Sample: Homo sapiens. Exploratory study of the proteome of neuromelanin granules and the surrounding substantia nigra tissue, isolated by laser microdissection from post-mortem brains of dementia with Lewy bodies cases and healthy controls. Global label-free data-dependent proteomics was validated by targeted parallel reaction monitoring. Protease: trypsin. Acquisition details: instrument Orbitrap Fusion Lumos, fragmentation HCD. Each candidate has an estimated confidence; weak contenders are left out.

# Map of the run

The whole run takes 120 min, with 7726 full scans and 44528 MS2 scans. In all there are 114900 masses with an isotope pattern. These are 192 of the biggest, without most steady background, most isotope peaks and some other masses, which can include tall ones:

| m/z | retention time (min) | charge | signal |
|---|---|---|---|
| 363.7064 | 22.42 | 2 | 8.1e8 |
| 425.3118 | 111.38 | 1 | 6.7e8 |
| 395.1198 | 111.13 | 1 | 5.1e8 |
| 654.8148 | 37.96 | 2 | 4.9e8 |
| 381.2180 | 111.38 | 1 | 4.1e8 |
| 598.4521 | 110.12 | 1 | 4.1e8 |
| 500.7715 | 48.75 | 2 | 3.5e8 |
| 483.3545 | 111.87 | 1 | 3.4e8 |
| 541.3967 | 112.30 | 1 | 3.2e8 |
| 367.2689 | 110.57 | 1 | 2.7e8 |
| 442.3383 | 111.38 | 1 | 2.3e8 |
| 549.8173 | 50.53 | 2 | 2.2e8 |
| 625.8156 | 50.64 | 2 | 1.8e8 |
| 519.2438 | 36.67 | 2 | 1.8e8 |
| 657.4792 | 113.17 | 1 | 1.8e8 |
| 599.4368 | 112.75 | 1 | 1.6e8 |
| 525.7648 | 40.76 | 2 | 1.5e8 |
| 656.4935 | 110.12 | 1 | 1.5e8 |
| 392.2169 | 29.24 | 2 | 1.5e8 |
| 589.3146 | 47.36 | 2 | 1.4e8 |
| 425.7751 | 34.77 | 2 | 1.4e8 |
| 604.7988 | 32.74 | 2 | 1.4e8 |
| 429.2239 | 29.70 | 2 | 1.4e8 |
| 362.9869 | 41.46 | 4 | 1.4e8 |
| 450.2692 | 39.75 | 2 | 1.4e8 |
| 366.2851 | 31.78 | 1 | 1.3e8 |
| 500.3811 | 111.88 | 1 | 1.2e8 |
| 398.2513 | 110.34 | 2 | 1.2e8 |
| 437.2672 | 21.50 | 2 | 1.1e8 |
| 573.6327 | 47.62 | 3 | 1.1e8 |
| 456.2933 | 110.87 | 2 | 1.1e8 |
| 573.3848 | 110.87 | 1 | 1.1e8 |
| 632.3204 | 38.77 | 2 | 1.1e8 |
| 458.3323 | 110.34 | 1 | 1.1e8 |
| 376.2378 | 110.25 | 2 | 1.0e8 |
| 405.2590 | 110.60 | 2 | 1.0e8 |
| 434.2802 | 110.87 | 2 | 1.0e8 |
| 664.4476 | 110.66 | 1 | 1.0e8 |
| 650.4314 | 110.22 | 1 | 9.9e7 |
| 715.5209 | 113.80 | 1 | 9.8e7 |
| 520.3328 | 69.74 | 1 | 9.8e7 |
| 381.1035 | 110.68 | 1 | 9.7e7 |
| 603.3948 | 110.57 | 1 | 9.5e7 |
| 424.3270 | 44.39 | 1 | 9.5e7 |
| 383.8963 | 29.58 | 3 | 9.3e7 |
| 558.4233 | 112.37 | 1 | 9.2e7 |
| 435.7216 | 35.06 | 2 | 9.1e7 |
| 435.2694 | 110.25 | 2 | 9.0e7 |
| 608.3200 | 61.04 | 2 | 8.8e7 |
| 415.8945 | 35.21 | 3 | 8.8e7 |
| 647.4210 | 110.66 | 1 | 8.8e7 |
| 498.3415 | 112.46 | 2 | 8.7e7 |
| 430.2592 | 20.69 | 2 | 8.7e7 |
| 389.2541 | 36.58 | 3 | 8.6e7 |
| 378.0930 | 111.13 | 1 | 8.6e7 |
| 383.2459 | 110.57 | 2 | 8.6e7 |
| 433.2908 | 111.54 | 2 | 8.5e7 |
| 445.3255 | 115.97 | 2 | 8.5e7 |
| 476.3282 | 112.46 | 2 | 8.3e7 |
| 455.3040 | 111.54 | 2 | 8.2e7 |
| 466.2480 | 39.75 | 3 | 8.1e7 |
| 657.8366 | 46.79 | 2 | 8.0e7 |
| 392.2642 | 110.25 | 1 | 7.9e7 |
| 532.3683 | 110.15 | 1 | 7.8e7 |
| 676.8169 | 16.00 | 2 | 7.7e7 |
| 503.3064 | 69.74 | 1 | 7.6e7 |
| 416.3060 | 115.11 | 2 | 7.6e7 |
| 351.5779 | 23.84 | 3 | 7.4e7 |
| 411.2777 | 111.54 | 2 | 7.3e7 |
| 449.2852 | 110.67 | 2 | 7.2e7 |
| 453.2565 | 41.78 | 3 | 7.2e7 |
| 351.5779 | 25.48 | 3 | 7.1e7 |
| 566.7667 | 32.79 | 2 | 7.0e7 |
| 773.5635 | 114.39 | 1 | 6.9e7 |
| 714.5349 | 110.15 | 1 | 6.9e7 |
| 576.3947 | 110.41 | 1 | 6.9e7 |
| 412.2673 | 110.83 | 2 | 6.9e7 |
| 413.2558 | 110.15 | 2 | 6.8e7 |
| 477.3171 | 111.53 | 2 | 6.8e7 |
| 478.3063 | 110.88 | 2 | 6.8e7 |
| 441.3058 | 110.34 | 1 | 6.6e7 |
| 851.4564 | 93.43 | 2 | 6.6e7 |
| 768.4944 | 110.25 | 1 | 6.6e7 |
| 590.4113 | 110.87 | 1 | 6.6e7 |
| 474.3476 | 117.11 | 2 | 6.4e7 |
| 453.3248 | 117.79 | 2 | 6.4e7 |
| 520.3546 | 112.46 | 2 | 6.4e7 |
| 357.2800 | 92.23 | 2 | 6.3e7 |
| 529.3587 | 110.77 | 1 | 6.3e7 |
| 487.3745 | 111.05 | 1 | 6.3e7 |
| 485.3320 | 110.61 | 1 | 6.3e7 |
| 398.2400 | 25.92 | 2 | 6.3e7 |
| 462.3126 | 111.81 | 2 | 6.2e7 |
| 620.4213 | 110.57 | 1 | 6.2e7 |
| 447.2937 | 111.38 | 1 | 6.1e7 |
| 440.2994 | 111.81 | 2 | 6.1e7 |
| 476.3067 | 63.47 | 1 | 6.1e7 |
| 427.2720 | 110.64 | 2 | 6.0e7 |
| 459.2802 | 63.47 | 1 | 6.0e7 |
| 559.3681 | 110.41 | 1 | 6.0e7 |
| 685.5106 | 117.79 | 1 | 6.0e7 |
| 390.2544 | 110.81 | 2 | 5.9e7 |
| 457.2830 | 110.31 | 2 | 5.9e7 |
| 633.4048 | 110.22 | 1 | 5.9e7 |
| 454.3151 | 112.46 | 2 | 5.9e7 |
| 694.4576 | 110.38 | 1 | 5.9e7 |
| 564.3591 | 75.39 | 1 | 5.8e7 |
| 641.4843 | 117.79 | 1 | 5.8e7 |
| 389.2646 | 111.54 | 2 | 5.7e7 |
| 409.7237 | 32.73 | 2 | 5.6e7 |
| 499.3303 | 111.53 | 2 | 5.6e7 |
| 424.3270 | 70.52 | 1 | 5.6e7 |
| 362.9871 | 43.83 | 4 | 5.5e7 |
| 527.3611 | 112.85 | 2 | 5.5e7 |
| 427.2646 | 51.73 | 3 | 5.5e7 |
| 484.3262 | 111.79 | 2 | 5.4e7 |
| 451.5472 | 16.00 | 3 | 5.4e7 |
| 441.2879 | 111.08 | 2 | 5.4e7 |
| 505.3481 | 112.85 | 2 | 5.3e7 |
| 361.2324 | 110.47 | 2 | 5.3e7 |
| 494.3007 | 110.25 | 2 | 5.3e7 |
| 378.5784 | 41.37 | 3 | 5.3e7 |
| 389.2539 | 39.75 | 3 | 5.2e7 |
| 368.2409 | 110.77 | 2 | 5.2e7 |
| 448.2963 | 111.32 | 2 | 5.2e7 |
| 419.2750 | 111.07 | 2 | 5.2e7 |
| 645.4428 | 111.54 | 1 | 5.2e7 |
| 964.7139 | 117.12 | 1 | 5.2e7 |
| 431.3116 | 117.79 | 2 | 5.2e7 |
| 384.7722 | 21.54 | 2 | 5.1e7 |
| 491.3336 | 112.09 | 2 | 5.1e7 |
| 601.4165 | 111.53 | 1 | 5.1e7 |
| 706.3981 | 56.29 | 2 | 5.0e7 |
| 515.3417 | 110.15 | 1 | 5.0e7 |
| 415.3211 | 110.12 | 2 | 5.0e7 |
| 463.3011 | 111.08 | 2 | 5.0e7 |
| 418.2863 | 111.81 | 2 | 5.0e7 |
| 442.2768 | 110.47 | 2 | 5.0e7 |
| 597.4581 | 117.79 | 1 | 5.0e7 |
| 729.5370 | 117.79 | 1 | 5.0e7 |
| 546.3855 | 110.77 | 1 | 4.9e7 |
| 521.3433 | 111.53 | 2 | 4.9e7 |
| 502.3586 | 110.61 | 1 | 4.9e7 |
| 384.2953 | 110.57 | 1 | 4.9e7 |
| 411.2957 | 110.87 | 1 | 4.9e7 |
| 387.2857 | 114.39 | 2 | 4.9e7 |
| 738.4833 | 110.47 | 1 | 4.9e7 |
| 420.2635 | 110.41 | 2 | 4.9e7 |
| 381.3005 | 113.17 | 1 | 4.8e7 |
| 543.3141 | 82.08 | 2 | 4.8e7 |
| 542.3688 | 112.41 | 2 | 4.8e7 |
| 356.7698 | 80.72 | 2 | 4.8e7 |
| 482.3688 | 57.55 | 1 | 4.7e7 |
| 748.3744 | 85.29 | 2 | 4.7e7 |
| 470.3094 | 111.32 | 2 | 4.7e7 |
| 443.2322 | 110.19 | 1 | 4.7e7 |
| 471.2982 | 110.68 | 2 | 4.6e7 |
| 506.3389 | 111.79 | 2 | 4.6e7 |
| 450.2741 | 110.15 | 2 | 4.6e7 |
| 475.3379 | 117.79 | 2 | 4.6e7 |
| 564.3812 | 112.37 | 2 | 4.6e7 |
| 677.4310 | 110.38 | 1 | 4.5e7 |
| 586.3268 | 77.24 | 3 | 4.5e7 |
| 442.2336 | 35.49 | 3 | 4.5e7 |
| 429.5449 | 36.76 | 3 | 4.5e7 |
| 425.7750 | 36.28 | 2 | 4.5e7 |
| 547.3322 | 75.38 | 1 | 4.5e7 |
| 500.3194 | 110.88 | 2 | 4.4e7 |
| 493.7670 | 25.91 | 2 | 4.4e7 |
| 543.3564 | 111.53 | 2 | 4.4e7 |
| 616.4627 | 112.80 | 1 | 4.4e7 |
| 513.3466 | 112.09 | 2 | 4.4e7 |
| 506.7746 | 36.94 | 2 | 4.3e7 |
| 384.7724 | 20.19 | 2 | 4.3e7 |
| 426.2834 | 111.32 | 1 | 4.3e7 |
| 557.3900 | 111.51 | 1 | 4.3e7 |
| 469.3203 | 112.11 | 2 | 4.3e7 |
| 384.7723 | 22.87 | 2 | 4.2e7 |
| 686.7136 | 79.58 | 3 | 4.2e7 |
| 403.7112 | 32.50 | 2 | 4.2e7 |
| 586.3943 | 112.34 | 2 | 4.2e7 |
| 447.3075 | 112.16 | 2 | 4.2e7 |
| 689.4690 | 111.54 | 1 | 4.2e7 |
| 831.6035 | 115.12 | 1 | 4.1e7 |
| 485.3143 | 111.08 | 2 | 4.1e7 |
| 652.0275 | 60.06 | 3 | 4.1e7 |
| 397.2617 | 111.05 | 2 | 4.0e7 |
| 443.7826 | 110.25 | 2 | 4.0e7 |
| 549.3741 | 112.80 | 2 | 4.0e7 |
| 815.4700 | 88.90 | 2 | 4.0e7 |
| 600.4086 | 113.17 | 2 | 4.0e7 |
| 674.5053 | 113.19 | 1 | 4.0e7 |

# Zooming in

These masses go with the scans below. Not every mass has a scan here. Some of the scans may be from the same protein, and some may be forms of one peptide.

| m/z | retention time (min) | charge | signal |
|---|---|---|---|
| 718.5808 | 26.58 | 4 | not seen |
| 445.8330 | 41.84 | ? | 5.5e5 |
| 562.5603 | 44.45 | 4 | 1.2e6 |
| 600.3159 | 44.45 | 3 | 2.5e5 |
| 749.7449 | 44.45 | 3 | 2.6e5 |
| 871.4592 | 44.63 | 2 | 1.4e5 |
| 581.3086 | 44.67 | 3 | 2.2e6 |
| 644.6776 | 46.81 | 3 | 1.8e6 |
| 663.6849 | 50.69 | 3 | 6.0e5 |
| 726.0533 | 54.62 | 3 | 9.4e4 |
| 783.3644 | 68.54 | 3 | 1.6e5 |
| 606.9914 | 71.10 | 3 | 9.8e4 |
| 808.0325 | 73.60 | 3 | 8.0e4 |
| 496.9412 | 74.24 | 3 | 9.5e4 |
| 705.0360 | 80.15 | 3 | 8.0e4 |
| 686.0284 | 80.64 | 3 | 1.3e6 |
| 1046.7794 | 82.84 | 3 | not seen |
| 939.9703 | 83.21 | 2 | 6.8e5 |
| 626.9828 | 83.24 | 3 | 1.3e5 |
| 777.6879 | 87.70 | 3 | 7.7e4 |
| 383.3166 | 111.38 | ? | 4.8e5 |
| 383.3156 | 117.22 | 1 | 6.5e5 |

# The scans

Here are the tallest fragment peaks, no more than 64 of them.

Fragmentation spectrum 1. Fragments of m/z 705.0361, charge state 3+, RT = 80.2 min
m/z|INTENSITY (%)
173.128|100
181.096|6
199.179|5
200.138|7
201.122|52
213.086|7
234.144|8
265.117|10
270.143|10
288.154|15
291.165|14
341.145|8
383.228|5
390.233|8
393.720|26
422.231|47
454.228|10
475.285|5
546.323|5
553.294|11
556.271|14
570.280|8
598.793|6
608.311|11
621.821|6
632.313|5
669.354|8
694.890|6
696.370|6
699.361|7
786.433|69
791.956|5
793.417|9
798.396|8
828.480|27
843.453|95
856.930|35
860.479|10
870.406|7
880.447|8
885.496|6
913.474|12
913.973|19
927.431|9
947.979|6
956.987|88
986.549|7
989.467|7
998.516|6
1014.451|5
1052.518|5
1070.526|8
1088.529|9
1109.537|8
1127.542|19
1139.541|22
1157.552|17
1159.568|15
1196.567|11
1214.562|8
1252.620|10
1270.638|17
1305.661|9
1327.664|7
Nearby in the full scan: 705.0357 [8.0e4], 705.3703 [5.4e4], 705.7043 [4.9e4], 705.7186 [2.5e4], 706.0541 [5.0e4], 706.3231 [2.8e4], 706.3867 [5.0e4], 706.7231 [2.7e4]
Peptide call: SLSLGGHVGFDSLPDQLVSK[Carbamidomethyl]
Reliability: 25%
Alternatives: SLSLGGH[Carbamidomethyl]VGFDSLPDQLVSK - 5%
These differ only in where the modification sits.
Protein: Septin-8 (SEPTIN8, Q92599), if the peptide is right
Fragment assignments (top candidate): y2 at 291.17, y3 at 390.23, y7 at 843.45, y7^2+ at 422.23, y11 at 1305.66, y16^2+ at 856.93, y17^2+ at 913.47, y18^2+ at 956.99, b2 at 201.12, b3 at 288.15, b11 at 1070.53, b12 at 1157.55, b13 at 1270.64, y18-H2O^2+ at 947.98, b3-H2O at 270.14, b4-H2O at 383.23, b11-H2O at 1052.52, b12-H2O at 1139.54, b12-H2O^2+ at 570.28, b13-H2O at 1252.62, a2 at 173.13, prec-NH3^3+ at 699.36, PD internal at 213.09, PDQ internal at 341.15, LPDQ internal at 454.23, PDQLV internal at 553.29, y17^2+ iso1 at 913.97

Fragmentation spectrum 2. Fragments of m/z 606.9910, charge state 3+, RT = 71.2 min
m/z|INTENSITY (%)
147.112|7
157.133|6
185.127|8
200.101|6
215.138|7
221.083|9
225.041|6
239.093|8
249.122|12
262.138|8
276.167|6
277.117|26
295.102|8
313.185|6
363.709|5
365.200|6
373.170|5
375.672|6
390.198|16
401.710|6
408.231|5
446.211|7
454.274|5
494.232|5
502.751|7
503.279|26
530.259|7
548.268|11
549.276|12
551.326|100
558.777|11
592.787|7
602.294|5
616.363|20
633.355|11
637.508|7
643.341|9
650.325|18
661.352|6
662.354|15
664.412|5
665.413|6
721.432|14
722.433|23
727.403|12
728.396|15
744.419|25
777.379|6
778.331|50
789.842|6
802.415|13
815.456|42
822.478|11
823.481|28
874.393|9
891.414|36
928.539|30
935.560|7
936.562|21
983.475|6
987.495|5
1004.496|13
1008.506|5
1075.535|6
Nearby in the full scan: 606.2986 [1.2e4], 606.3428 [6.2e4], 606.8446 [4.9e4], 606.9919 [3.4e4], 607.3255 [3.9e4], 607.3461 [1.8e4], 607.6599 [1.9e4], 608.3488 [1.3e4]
Peptide call: GEYKDNALLAQLIQDK
Reliability: 99%
Protein: Syntaxin-binding protein 1 (STXBP1, P61764)
Fragment assignments: y1 at 147.11, y2 at 262.14, y3 at 390.20, y4 at 503.28, y5 at 616.36, y6 at 744.42, y7 at 815.46, y7^2+ at 408.23, y8 at 928.54, b7 at 778.33, b8 at 891.41, b8^2+ at 446.21, b9 at 1004.50, b9^2+ at 502.75, b10 at 1075.54, b11^2+ at 602.29, y3-NH3 at 373.17, y6-H2O^2+ at 363.71, b8-NH3 at 874.39, b12-NH3^2+ at 650.33, AL-CO internal at 157.13, AL internal at 185.13, AQ internal at 200.10, LAQ internal at 313.19

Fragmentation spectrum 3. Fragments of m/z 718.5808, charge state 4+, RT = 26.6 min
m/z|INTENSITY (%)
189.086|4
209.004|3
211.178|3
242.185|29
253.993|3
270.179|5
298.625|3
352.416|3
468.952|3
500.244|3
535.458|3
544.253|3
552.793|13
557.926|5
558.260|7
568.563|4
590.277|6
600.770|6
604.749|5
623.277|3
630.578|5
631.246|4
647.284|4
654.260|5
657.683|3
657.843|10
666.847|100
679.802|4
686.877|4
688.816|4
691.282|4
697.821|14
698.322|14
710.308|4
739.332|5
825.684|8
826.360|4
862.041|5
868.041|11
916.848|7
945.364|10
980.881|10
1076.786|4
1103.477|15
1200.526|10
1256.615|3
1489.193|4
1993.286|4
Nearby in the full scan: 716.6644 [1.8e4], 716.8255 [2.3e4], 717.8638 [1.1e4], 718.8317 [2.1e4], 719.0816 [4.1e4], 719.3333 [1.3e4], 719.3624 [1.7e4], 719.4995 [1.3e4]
Peptide call: [Carbamidomethyl]-VIQWC[Carbamidomethyl]THHKDDPPPPEDDENKEK
Reliability: 35%
Protein: S-phase kinase-associated protein 1 (SKP1, P63208), if the peptide is right
Fragment assignments: y9 at 1103.48, y10 at 1200.53, y10^2+ at 600.77, y12^2+ at 697.82, y21^3+ at 868.04, b2 at 270.18, b11^2+ at 739.33, b13^3+ at 557.93, b14^3+ at 590.28, y12-H2O^2+ at 688.82, a2 at 242.19, b13^3+ iso1 at 558.26, y12^2+ iso1 at 698.32

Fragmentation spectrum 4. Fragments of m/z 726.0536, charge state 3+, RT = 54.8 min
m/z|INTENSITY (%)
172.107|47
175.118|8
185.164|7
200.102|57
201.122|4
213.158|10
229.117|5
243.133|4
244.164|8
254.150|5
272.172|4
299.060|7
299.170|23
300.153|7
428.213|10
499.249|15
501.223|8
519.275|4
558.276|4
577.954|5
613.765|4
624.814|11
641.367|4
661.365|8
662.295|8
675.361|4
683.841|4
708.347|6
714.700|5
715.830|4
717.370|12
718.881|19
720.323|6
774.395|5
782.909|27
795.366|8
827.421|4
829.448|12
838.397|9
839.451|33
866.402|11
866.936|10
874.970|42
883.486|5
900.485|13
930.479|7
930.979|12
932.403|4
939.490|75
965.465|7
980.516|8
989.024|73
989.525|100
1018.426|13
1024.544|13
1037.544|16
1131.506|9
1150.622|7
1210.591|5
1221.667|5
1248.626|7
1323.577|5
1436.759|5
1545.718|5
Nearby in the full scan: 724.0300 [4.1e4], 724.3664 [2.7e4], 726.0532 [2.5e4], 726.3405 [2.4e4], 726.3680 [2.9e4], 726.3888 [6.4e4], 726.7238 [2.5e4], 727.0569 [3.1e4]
Peptide call: [Carbamidomethyl]-AAVEALQSQALHATSQQPLR
Reliability: 85%
Protein: Septin-8 (SEPTIN8, Q92599)
Fragment assignments: y1 at 175.12, y5 at 641.37, y7 at 829.45, y8 at 900.49, y9 at 1037.54, y9^2+ at 519.28, y10 at 1150.62, y11 at 1221.67, y12^2+ at 675.36, y13 at 1436.76, y13^2+ at 718.88, y14^2+ at 782.91, y15^2+ at 839.45, y16^2+ at 874.97, y17^2+ at 939.49, y18^2+ at 989.02, y19^2+ at 1024.54, b2 at 200.10, b3 at 299.17, b4 at 428.21, b5 at 499.25, b8 at 827.42, y14-NH3^2+ at 774.40, y17-H2O^2+ at 930.48, y17-NH3^2+ at 930.98, y18-NH3^2+ at 980.52, a2 at 172.11, VE-CO internal at 201.12, VE internal at 229.12, AVE internal at 300.15, y18^2+ iso1 at 989.53

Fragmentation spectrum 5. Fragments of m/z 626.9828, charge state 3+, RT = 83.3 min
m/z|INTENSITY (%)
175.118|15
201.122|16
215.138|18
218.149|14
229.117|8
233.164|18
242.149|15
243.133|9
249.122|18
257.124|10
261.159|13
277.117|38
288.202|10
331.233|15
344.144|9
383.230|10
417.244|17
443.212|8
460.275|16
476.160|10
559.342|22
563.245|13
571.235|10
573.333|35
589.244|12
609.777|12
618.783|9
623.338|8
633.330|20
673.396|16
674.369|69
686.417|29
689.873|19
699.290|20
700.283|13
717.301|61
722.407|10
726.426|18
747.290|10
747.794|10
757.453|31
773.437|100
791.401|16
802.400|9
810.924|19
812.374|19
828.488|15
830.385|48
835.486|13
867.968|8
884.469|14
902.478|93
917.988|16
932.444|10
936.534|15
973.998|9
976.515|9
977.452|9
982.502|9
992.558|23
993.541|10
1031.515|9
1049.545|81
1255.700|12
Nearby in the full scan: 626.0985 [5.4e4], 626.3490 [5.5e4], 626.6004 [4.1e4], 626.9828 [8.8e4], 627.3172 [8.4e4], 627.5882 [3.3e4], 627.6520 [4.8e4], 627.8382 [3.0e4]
Peptide call: LQSSDGEIFEVDVEIAK
Reliability: 99%
Protein: S-phase kinase-associated protein 1 (SKP1, P63208)
Fragment assignments: y2 at 218.15, y3 at 331.23, y4 at 460.28, y5 at 559.34, y6 at 674.37, y7 at 773.44, y8 at 902.48, y9 at 1049.55, b2 at 242.15, b7 at 717.30, b8 at 830.39, b9 at 977.45, y2-NH3 at 201.12, y8-H2O at 884.47, b6-NH3 at 571.24, b7-H2O at 699.29, b8-H2O at 812.37, EI-CO internal at 215.14, EV internal at 229.12, IF-CO internal at 233.16, EI internal at 243.13, FE-CO internal at 249.12, IF internal at 261.16, FE internal at 277.12, EVD internal at 344.14, EVDV internal at 443.21

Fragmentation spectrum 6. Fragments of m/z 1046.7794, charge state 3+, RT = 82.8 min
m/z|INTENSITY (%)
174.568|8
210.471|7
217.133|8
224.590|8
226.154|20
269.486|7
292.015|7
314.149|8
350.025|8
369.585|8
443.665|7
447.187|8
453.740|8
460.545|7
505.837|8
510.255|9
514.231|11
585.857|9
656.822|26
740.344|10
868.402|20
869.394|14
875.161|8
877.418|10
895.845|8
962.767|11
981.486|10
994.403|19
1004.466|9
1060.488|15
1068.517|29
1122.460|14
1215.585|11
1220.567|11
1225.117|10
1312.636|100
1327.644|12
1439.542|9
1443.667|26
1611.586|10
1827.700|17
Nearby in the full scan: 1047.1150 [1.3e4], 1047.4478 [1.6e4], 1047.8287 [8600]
Peptide call: C[Pyro-carbamidomethyl]KLEEM[Oxidation]GFQDSDGDSQPFSLQETYEAK
Reliability: 35%
Protein: Septin-8 (SEPTIN8, Q92599), if the peptide is right
Fragment assignments: y4 at 510.26, y6 at 740.34, y7 at 868.40, y8 at 981.49, y9 at 1068.52, y10 at 1215.59, y11 at 1312.64, y11^2+ at 656.82, b4 at 514.23, b8 at 994.40, b9 at 1122.46, b12 at 1439.54, b14 at 1611.59

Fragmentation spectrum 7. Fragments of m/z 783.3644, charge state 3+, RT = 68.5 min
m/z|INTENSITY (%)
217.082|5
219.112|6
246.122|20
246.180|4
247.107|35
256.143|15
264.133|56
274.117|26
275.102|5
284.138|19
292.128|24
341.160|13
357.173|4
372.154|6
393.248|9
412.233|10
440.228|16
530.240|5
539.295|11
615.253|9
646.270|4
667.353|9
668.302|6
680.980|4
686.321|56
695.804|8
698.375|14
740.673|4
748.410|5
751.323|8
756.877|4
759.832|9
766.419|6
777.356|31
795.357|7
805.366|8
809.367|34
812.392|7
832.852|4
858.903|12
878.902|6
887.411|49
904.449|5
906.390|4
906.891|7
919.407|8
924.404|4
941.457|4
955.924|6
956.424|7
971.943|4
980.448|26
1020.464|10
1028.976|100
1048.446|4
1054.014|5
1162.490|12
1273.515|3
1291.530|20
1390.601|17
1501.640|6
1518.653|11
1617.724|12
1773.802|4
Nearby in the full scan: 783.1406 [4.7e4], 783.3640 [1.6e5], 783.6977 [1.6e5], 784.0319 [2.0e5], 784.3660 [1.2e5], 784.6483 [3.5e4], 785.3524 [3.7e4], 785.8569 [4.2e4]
Peptide call: QYPWGVVQVENENHC[Carbamidomethyl]DFVK
Reliability: 99%
Protein: Septin-8 (SEPTIN8, Q92599) (or a close relative)
Fragment assignments: y2 at 246.18, y3 at 393.25, y5 at 668.30, y6 at 805.37, y7 at 919.41, y8 at 1048.45, y9 at 1162.49, y10 at 1291.53, y10^2+ at 646.27, y11 at 1390.60, y11^2+ at 695.80, y12 at 1518.65, y12^2+ at 759.83, y13 at 1617.72, y13^2+ at 809.37, y14^2+ at 858.90, y15 at 1773.80, y15^2+ at 887.41, y16^2+ at 980.45, y17^2+ at 1028.98, y17^3+ at 686.32, y18^3+ at 740.67, b2 at 292.13, y10-H2O at 1273.52, y12-NH3 at 1501.64, y12-NH3^2+ at 751.32, y15-NH3^2+ at 878.90, y16-NH3^2+ at 971.94, y17-NH3^2+ at 1020.46, b2-H2O at 274.12, b2-NH3 at 275.10, b3-NH3 at 372.15, b5-NH3 at 615.25, a2 at 264.13, prec-H2O^3+ at 777.36, PW-CO internal at 256.14, PW internal at 284.14, PWG internal at 341.16, QVE internal at 357.17, PWGV internal at 440.23, PWGVV internal at 539.30, PWGVVQ internal at 667.35

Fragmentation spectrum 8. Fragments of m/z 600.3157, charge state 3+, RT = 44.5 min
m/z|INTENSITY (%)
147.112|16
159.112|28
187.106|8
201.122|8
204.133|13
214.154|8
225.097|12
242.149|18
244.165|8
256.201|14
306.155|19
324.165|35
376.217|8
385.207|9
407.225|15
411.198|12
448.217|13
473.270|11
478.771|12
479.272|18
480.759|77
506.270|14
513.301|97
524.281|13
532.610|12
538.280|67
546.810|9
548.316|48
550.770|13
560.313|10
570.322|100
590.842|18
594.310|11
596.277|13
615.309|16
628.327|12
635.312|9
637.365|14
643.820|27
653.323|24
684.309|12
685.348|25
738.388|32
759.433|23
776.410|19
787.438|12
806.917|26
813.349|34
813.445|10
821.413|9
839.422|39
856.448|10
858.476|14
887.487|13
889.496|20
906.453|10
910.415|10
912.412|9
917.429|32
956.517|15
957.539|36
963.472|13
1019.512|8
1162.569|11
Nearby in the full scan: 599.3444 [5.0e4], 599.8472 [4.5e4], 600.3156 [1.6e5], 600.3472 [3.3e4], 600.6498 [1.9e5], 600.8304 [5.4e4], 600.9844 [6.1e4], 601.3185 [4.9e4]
Peptide call: no reliable match

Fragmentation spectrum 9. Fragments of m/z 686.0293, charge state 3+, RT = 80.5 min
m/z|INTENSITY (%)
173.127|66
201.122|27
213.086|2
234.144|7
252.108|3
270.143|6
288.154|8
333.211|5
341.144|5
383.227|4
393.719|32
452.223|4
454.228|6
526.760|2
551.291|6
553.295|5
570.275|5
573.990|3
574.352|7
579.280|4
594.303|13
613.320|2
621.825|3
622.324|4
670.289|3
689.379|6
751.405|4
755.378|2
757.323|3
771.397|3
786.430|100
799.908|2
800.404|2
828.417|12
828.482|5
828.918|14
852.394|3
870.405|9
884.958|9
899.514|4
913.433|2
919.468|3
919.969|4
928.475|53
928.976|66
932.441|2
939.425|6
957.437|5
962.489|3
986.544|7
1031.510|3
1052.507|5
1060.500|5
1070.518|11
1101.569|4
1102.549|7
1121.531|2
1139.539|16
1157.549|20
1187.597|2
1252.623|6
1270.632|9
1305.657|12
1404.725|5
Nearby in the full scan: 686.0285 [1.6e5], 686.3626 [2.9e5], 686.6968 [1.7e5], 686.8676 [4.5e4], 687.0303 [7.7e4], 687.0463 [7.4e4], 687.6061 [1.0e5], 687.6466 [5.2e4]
Peptide call: SLSLGGHVGFDSLPDQLVSK
Reliability: 99%
Protein: Septin-8 (SEPTIN8, Q92599)
Fragment assignments: y2 at 234.14, y3 at 333.21, y5 at 574.35, y6 at 689.38, y7 at 786.43, y7^2+ at 393.72, y8 at 899.51, y9 at 986.54, y10 at 1101.57, y10^2+ at 551.29, y12 at 1305.66, y13 at 1404.73, y14^2+ at 771.40, y15^2+ at 799.91, y16^2+ at 828.42, y17^2+ at 884.96, y18^2+ at 928.48, b2 at 201.12, b3 at 288.15, b8 at 751.41, b11 at 1070.52, b12 at 1157.55, b12^2+ at 579.28, b13 at 1270.63, y18-H2O^2+ at 919.47, y18-NH3^2+ at 919.97, b3-H2O at 270.14, b4-H2O at 383.23, b11-H2O at 1052.51, b11-H2O^2+ at 526.76, b12-H2O at 1139.54, b12-H2O^2+ at 570.28, b13-H2O at 1252.62, a2 at 173.13, PD internal at 213.09, GGH internal at 252.11, PDQ internal at 341.14, LPDQ internal at 454.23, PDQLV internal at 553.30, y15^2+ iso1 at 800.40, y16^2+ iso1 at 828.92, y18^2+ iso1 at 928.98

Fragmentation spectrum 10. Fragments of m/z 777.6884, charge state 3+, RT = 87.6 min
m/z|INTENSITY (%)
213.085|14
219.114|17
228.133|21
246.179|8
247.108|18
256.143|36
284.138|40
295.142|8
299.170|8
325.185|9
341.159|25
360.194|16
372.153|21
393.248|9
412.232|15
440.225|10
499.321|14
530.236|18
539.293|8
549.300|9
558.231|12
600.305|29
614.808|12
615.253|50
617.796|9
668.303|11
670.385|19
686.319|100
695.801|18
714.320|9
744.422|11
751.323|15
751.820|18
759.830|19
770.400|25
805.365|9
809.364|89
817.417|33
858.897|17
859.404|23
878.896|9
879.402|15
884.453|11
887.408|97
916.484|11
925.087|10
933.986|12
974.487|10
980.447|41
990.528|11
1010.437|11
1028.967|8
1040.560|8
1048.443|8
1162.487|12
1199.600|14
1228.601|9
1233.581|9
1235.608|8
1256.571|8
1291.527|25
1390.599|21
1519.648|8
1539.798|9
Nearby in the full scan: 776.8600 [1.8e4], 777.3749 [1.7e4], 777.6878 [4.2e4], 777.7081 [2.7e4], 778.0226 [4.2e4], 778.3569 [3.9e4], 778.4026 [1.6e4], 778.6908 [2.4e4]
Against scan 7, this peptide measures about 17.03 Da lighter. The peaks in common include that scan's y11^2+, y12^2+, y13^2+, y14^2+, y15^2+, y16^2+, y17^2+ and y17^3+.
Peptide call: [Gln->pyro-Glu]-QYPWGVVQVENENHC[Carbamidomethyl]DFVK
Reliability: 99%
Protein: Septin-8 (SEPTIN8, Q92599) (or a close relative)
Fragment assignments: y2 at 246.18, y3 at 393.25, y5 at 668.30, y6 at 805.37, y8 at 1048.44, y9 at 1162.49, y10 at 1291.53, y11 at 1390.60, y11^2+ at 695.80, y12^2+ at 759.83, y13^2+ at 809.36, y14^2+ at 858.90, y15^2+ at 887.41, y16^2+ at 980.45, y17^2+ at 1028.97, y17^3+ at 686.32, b3 at 372.15, b4 at 558.23, b5 at 615.25, b6 at 714.32, y12-NH3^2+ at 751.32, y15-NH3^2+ at 878.90, a2 at 247.11, a4 at 530.24, VQ internal at 228.13, PW-CO internal at 256.14, PW internal at 284.14, PWG internal at 341.16, PWGV internal at 440.23, PWGVV internal at 539.29, y12-NH3^2+ iso1 at 751.82, y14^2+ iso1 at 859.40, y15-NH3^2+ iso1 at 879.40

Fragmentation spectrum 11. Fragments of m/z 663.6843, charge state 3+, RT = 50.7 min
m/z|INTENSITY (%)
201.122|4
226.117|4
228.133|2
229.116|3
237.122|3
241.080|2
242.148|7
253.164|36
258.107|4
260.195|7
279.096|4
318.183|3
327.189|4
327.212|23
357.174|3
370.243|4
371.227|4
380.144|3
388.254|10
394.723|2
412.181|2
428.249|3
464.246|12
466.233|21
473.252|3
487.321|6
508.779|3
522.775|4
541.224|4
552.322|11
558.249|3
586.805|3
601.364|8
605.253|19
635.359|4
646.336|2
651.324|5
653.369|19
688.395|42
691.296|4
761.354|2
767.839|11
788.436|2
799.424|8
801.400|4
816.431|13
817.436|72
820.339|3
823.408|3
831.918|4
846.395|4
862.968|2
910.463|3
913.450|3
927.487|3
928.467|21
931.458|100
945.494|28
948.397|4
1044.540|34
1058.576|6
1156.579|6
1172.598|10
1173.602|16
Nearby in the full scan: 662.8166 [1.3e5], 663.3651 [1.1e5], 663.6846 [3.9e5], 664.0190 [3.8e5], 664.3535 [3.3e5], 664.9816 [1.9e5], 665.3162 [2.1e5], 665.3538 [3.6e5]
Peptide call: [Carbamidomethyl]-LRPQTYDLQESNVQLK
Reliability: 60%
Protein: Septin-8 (SEPTIN8, Q92599), if the peptide is right
Fragment assignments: y2 at 260.20, y3 at 388.25, y4 at 487.32, y5 at 601.36, y6 at 688.40, y7 at 817.44, y8 at 945.49, y8^2+ at 473.25, y9 at 1058.58, y10 at 1173.60, y14^2+ at 831.92, b2 at 327.21, b4 at 552.32, b5 at 653.37, b5^2+ at 327.19, b6 at 816.43, b7 at 931.46, b7^2+ at 466.23, b8 at 1044.54, b8^2+ at 522.78, b9 at 1172.60, b9^2+ at 586.81, b10^2+ at 651.32, b13^2+ at 801.40, y3-H2O at 370.24, y3-NH3 at 371.23, y7-H2O at 799.42, y8-H2O at 927.49, y8-NH3 at 928.47, y8-H2O^2+ at 464.25, y10-NH3 at 1156.58, y14-NH3^2+ at 823.41, b5-H2O at 635.36, b5-H2O^2+ at 318.18, b7-H2O at 913.45, a6 at 788.44, DL-CO internal at 201.12, PQ internal at 226.12, VQ internal at 228.13, DL internal at 229.12, LQ internal at 242.15, QE internal at 258.11, YD internal at 279.10, DLQ internal at 357.17, TYD internal at 380.14, PQTYD internal at 605.25

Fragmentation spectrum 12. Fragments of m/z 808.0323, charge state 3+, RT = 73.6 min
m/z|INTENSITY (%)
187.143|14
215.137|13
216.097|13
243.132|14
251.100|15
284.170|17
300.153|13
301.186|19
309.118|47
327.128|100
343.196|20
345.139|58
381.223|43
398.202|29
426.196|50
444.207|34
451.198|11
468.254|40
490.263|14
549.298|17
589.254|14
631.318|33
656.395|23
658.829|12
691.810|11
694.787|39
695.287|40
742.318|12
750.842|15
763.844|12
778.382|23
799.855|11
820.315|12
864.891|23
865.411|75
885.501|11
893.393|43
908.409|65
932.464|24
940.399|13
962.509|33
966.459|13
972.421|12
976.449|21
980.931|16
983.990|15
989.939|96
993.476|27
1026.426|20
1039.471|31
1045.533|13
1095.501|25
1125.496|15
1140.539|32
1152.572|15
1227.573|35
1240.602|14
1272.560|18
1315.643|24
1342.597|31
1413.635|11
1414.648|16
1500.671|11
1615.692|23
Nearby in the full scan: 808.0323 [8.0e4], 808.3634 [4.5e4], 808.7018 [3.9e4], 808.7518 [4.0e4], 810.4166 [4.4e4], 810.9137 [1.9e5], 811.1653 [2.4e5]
Peptide call: ESQVYSLDSADSFQSFYSPHK
Reliability: 99%
Protein: Syntaxin-binding protein 1 (STXBP1, P61764)
Fragment assignments: y2 at 284.17, y3 at 381.22, y4 at 468.25, y5 at 631.32, y6 at 778.38, y7 at 865.41, y8 at 993.48, y9 at 1140.54, y10 at 1227.57, y11 at 1342.60, y12 at 1413.64, y13 at 1500.67, y13^2+ at 750.84, y14 at 1615.69, y15^2+ at 864.89, y16^2+ at 908.41, y17^2+ at 989.94, y18^2+ at 1039.47, b3 at 345.14, b4 at 444.21, y8-NH3 at 976.45, y13-NH3^2+ at 742.32, y17-H2O^2+ at 980.93, b3-H2O at 327.13, b4-H2O at 426.20, b5-H2O at 589.25, SQ internal at 216.10, YS internal at 251.10, y12 iso1 at 1414.65

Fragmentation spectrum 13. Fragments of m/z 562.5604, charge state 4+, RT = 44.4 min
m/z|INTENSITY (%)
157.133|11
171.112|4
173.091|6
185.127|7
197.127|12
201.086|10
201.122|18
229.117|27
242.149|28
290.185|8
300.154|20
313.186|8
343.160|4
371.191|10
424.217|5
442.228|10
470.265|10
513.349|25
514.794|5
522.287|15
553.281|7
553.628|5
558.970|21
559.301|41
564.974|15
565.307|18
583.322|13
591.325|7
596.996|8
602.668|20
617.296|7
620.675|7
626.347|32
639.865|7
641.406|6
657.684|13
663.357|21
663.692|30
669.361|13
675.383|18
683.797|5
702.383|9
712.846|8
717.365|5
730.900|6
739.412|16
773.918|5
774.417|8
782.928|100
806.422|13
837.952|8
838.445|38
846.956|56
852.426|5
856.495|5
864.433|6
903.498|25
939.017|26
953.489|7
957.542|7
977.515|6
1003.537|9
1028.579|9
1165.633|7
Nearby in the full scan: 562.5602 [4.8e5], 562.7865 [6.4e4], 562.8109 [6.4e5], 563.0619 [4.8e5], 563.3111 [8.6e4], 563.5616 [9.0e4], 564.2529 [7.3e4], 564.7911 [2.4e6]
Peptide call: AAVEALQSQALHATSQQPLRK
Reliability: 99%
Protein: Septin-8 (SEPTIN8, Q92599)
Fragment assignments: y4 at 513.35, y5 at 641.41, y7 at 856.50, y8 at 957.54, y9 at 1028.58, y9^2+ at 514.79, y10 at 1165.63, y10^2+ at 583.32, y11^2+ at 639.87, y12^2+ at 675.38, y13^2+ at 739.41, y14^2+ at 782.93, y14^3+ at 522.29, y15^2+ at 846.96, y15^3+ at 564.97, y16^2+ at 903.50, y16^3+ at 602.67, y17^2+ at 939.02, y17^3+ at 626.35, y18^2+ at 1003.54, y18^3+ at 669.36, y19^3+ at 702.38, b3 at 242.15, b4 at 371.19, b5 at 442.23, y8-H2O^2+ at 470.27, y13-NH3^2+ at 730.90, y14-H2O^2+ at 773.92, y14-NH3^2+ at 774.42, y15-H2O^2+ at 837.95, y15-NH3^2+ at 838.45, b5-H2O at 424.22, AL-CO internal at 157.13, AV internal at 171.11, AT internal at 173.09, AL internal at 185.13, EA internal at 201.09, VE-CO internal at 201.12, VE internal at 229.12, AVE internal at 300.15, ALQ internal at 313.19, y15^3+ iso1 at 565.31

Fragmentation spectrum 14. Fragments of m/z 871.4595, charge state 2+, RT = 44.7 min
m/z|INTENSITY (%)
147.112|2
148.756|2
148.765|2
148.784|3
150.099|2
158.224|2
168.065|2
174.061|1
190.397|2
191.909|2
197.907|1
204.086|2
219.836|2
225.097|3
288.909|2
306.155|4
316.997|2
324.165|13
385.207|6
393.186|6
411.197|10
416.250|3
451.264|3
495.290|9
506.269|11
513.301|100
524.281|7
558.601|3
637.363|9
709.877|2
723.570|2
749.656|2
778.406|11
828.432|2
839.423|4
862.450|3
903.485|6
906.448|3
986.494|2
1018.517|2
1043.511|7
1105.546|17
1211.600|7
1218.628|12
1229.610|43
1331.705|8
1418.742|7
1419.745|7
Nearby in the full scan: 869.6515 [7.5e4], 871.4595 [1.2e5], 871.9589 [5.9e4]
Peptide call: SVHSLISDFKDPPTAK
Reliability: 99%
Protein: Syntaxin-binding protein 1 (STXBP1, P61764)
Fragment assignments: y1 at 147.11, y4 at 416.25, y5 at 513.30, y8 at 903.49, y9 at 1018.52, y10 at 1105.55, y11 at 1218.63, y12 at 1331.71, y13 at 1418.74, y13^2+ at 709.88, y14^2+ at 778.41, b3 at 324.17, b4 at 411.20, b5 at 524.28, b6 at 637.36, b8 at 839.42, b9 at 986.49, b11 at 1229.61, y5-H2O at 495.29, b3-H2O at 306.16, b4-H2O at 393.19, b5-H2O at 506.27, b11-H2O at 1211.60, prec-H2O^2+ at 862.45, HS internal at 225.10, HSLI internal at 451.26, y13 iso1 at 1419.75

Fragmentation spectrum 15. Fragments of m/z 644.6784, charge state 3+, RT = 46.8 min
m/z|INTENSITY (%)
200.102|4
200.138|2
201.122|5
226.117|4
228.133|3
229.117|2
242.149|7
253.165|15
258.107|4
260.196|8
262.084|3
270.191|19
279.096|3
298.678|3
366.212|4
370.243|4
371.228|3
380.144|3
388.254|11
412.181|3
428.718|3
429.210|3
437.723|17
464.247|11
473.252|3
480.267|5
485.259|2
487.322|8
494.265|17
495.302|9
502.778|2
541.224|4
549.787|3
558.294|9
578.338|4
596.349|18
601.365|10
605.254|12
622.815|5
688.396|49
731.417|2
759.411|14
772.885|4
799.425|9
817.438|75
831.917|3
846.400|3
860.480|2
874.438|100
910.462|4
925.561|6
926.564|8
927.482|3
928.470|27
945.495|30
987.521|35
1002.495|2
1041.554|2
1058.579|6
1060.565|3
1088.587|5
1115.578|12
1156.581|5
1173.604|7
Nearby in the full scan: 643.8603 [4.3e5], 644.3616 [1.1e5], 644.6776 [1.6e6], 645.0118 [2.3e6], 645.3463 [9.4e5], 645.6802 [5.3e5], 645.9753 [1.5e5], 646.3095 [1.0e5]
Peptide call: LRPQTYDLQESNVQLK
Reliability: 99%
Protein: Septin-8 (SEPTIN8, Q92599)
Fragment assignments: y2 at 260.20, y3 at 388.25, y4 at 487.32, y5 at 601.37, y6 at 688.40, y7 at 817.44, y8 at 945.50, y8^2+ at 473.25, y9 at 1058.58, y10 at 1173.60, y14^2+ at 831.92, b2 at 270.19, b4 at 495.30, b5 at 596.35, b5^2+ at 298.68, b6 at 759.41, b7 at 874.44, b7^2+ at 437.72, b8 at 987.52, b8^2+ at 494.27, b9 at 1115.58, b9^2+ at 558.29, b10^2+ at 622.82, b13^2+ at 772.89, y3-H2O at 370.24, y3-NH3 at 371.23, y7-H2O at 799.43, y8-H2O at 927.48, y8-NH3 at 928.47, y8-H2O^2+ at 464.25, y9-NH3 at 1041.55, y10-NH3 at 1156.58, b2-NH3 at 253.17, b5-H2O at 578.34, b7-H2O^2+ at 428.72, b7-NH3^2+ at 429.21, b8-H2O^2+ at 485.26, a6 at 731.42, VQ-CO internal at 200.14, DL-CO internal at 201.12, PQ internal at 226.12, VQ internal at 228.13, DL internal at 229.12, LQ internal at 242.15, QE internal at 258.11, YD internal at 279.10, TYD internal at 380.14, PQTYD internal at 605.25

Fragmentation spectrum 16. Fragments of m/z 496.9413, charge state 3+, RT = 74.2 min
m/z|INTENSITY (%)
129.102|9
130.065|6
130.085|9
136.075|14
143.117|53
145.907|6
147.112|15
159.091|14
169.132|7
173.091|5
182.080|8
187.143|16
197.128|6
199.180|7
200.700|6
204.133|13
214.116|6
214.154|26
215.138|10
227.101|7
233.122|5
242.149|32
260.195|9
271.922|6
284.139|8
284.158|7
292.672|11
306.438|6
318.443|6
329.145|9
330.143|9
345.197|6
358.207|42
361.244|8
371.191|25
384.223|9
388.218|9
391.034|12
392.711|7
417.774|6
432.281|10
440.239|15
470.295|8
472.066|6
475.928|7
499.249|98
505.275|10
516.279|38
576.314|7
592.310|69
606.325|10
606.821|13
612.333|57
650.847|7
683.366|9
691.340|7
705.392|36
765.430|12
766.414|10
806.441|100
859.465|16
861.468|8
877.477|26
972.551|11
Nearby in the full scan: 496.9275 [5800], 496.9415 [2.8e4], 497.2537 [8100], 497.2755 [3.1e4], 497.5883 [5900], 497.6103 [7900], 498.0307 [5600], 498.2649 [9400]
Peptide call: [Carbamidomethyl]-LAEQIATLC[Carbamidomethyl]ATLK
Reliability: 70%
Protein: Syntaxin-binding protein 1 (STXBP1, P61764), if the peptide is right
Fragment assignments: y1 at 147.11, y2 at 260.20, y3 at 361.24, y4 at 432.28, y5 at 592.31, y6 at 705.39, y7 at 806.44, y8 at 877.48, y12^3+ at 440.24, b2 at 242.15, b3 at 371.19, b4 at 499.25, b5 at 612.33, b6 at 683.37, y1-H2O at 129.10, y1-NH3 at 130.09, y8-H2O at 859.47, y9-H2O at 972.55, y12-H2O^2+ at 650.85, a1 at 143.12, a2 at 214.15, AT internal at 173.09, TL-CO internal at 187.14, TL-H2O internal at 197.13, TL internal at 215.14, AEQ internal at 329.15

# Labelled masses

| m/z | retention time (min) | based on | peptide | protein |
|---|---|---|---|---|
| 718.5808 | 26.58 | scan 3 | [Carbamidomethyl]-VIQWC[Carbamidomethyl]THHKDDPPPPEDDENKEK (only a guess) | SKP1, if the peptide is right |
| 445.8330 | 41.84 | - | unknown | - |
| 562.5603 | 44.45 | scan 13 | AAVEALQSQALHATSQQPLRK | SEPTIN8 |
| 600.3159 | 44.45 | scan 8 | unknown | - |
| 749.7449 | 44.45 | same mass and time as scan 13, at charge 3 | AAVEALQSQALHATSQQPLRK | SEPTIN8 |
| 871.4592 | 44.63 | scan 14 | SVHSLISDFKDPPTAK | STXBP1 |
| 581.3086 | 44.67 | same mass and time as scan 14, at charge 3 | SVHSLISDFKDPPTAK | STXBP1 |
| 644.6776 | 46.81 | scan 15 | LRPQTYDLQESNVQLK | SEPTIN8 |
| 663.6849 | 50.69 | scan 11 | [Carbamidomethyl]-LRPQTYDLQESNVQLK (uncertain) | SEPTIN8, if the peptide is right |
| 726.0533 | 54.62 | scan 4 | [Carbamidomethyl]-AAVEALQSQALHATSQQPLR | SEPTIN8 |
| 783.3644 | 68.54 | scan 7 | QYPWGVVQVENENHC[Carbamidomethyl]DFVK | SEPTIN8 (or a close relative) |
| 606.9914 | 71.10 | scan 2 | GEYKDNALLAQLIQDK | STXBP1 |
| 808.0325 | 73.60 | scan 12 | ESQVYSLDSADSFQSFYSPHK | STXBP1 |
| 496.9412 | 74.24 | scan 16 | [Carbamidomethyl]-LAEQIATLC[Carbamidomethyl]ATLK (uncertain) | STXBP1, if the peptide is right |
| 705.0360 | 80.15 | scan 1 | SLSLGGHVGFDSLPDQLVSK[Carbamidomethyl] (only a guess) | SEPTIN8, if the peptide is right |
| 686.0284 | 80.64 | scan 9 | SLSLGGHVGFDSLPDQLVSK | SEPTIN8 |
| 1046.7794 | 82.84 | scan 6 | C[Pyro-carbamidomethyl]KLEEM[Oxidation]GFQDSDGDSQPFSLQETYEAK (only a guess) | SEPTIN8, if the peptide is right |
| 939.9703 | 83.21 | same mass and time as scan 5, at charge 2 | LQSSDGEIFEVDVEIAK | SKP1 |
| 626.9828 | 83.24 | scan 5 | LQSSDGEIFEVDVEIAK | SKP1 |
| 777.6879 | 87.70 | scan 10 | [Gln->pyro-Glu]-QYPWGVVQVENENHC[Carbamidomethyl]DFVK | SEPTIN8 (or a close relative) |
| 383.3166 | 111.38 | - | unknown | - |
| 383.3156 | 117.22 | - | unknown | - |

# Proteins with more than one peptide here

- Scans 2, 12 and 14: 3 peptides of Syntaxin-binding protein 1 (STXBP1, P61764). These scans cover residues 83-98, 141-161 and 193-208 of its 594 residues. Scan 16 may belong here too.
- Scans 4, 7, 9, 10, 13 and 15: 5 peptides of Septin-8 (SEPTIN8, Q92599). These scans cover residues 18-37, 83-98, 257-275 and 403-423 of its 483 residues. 1 of the peptides could also come from a close relative. Scans 1, 6 and 11 may belong here too.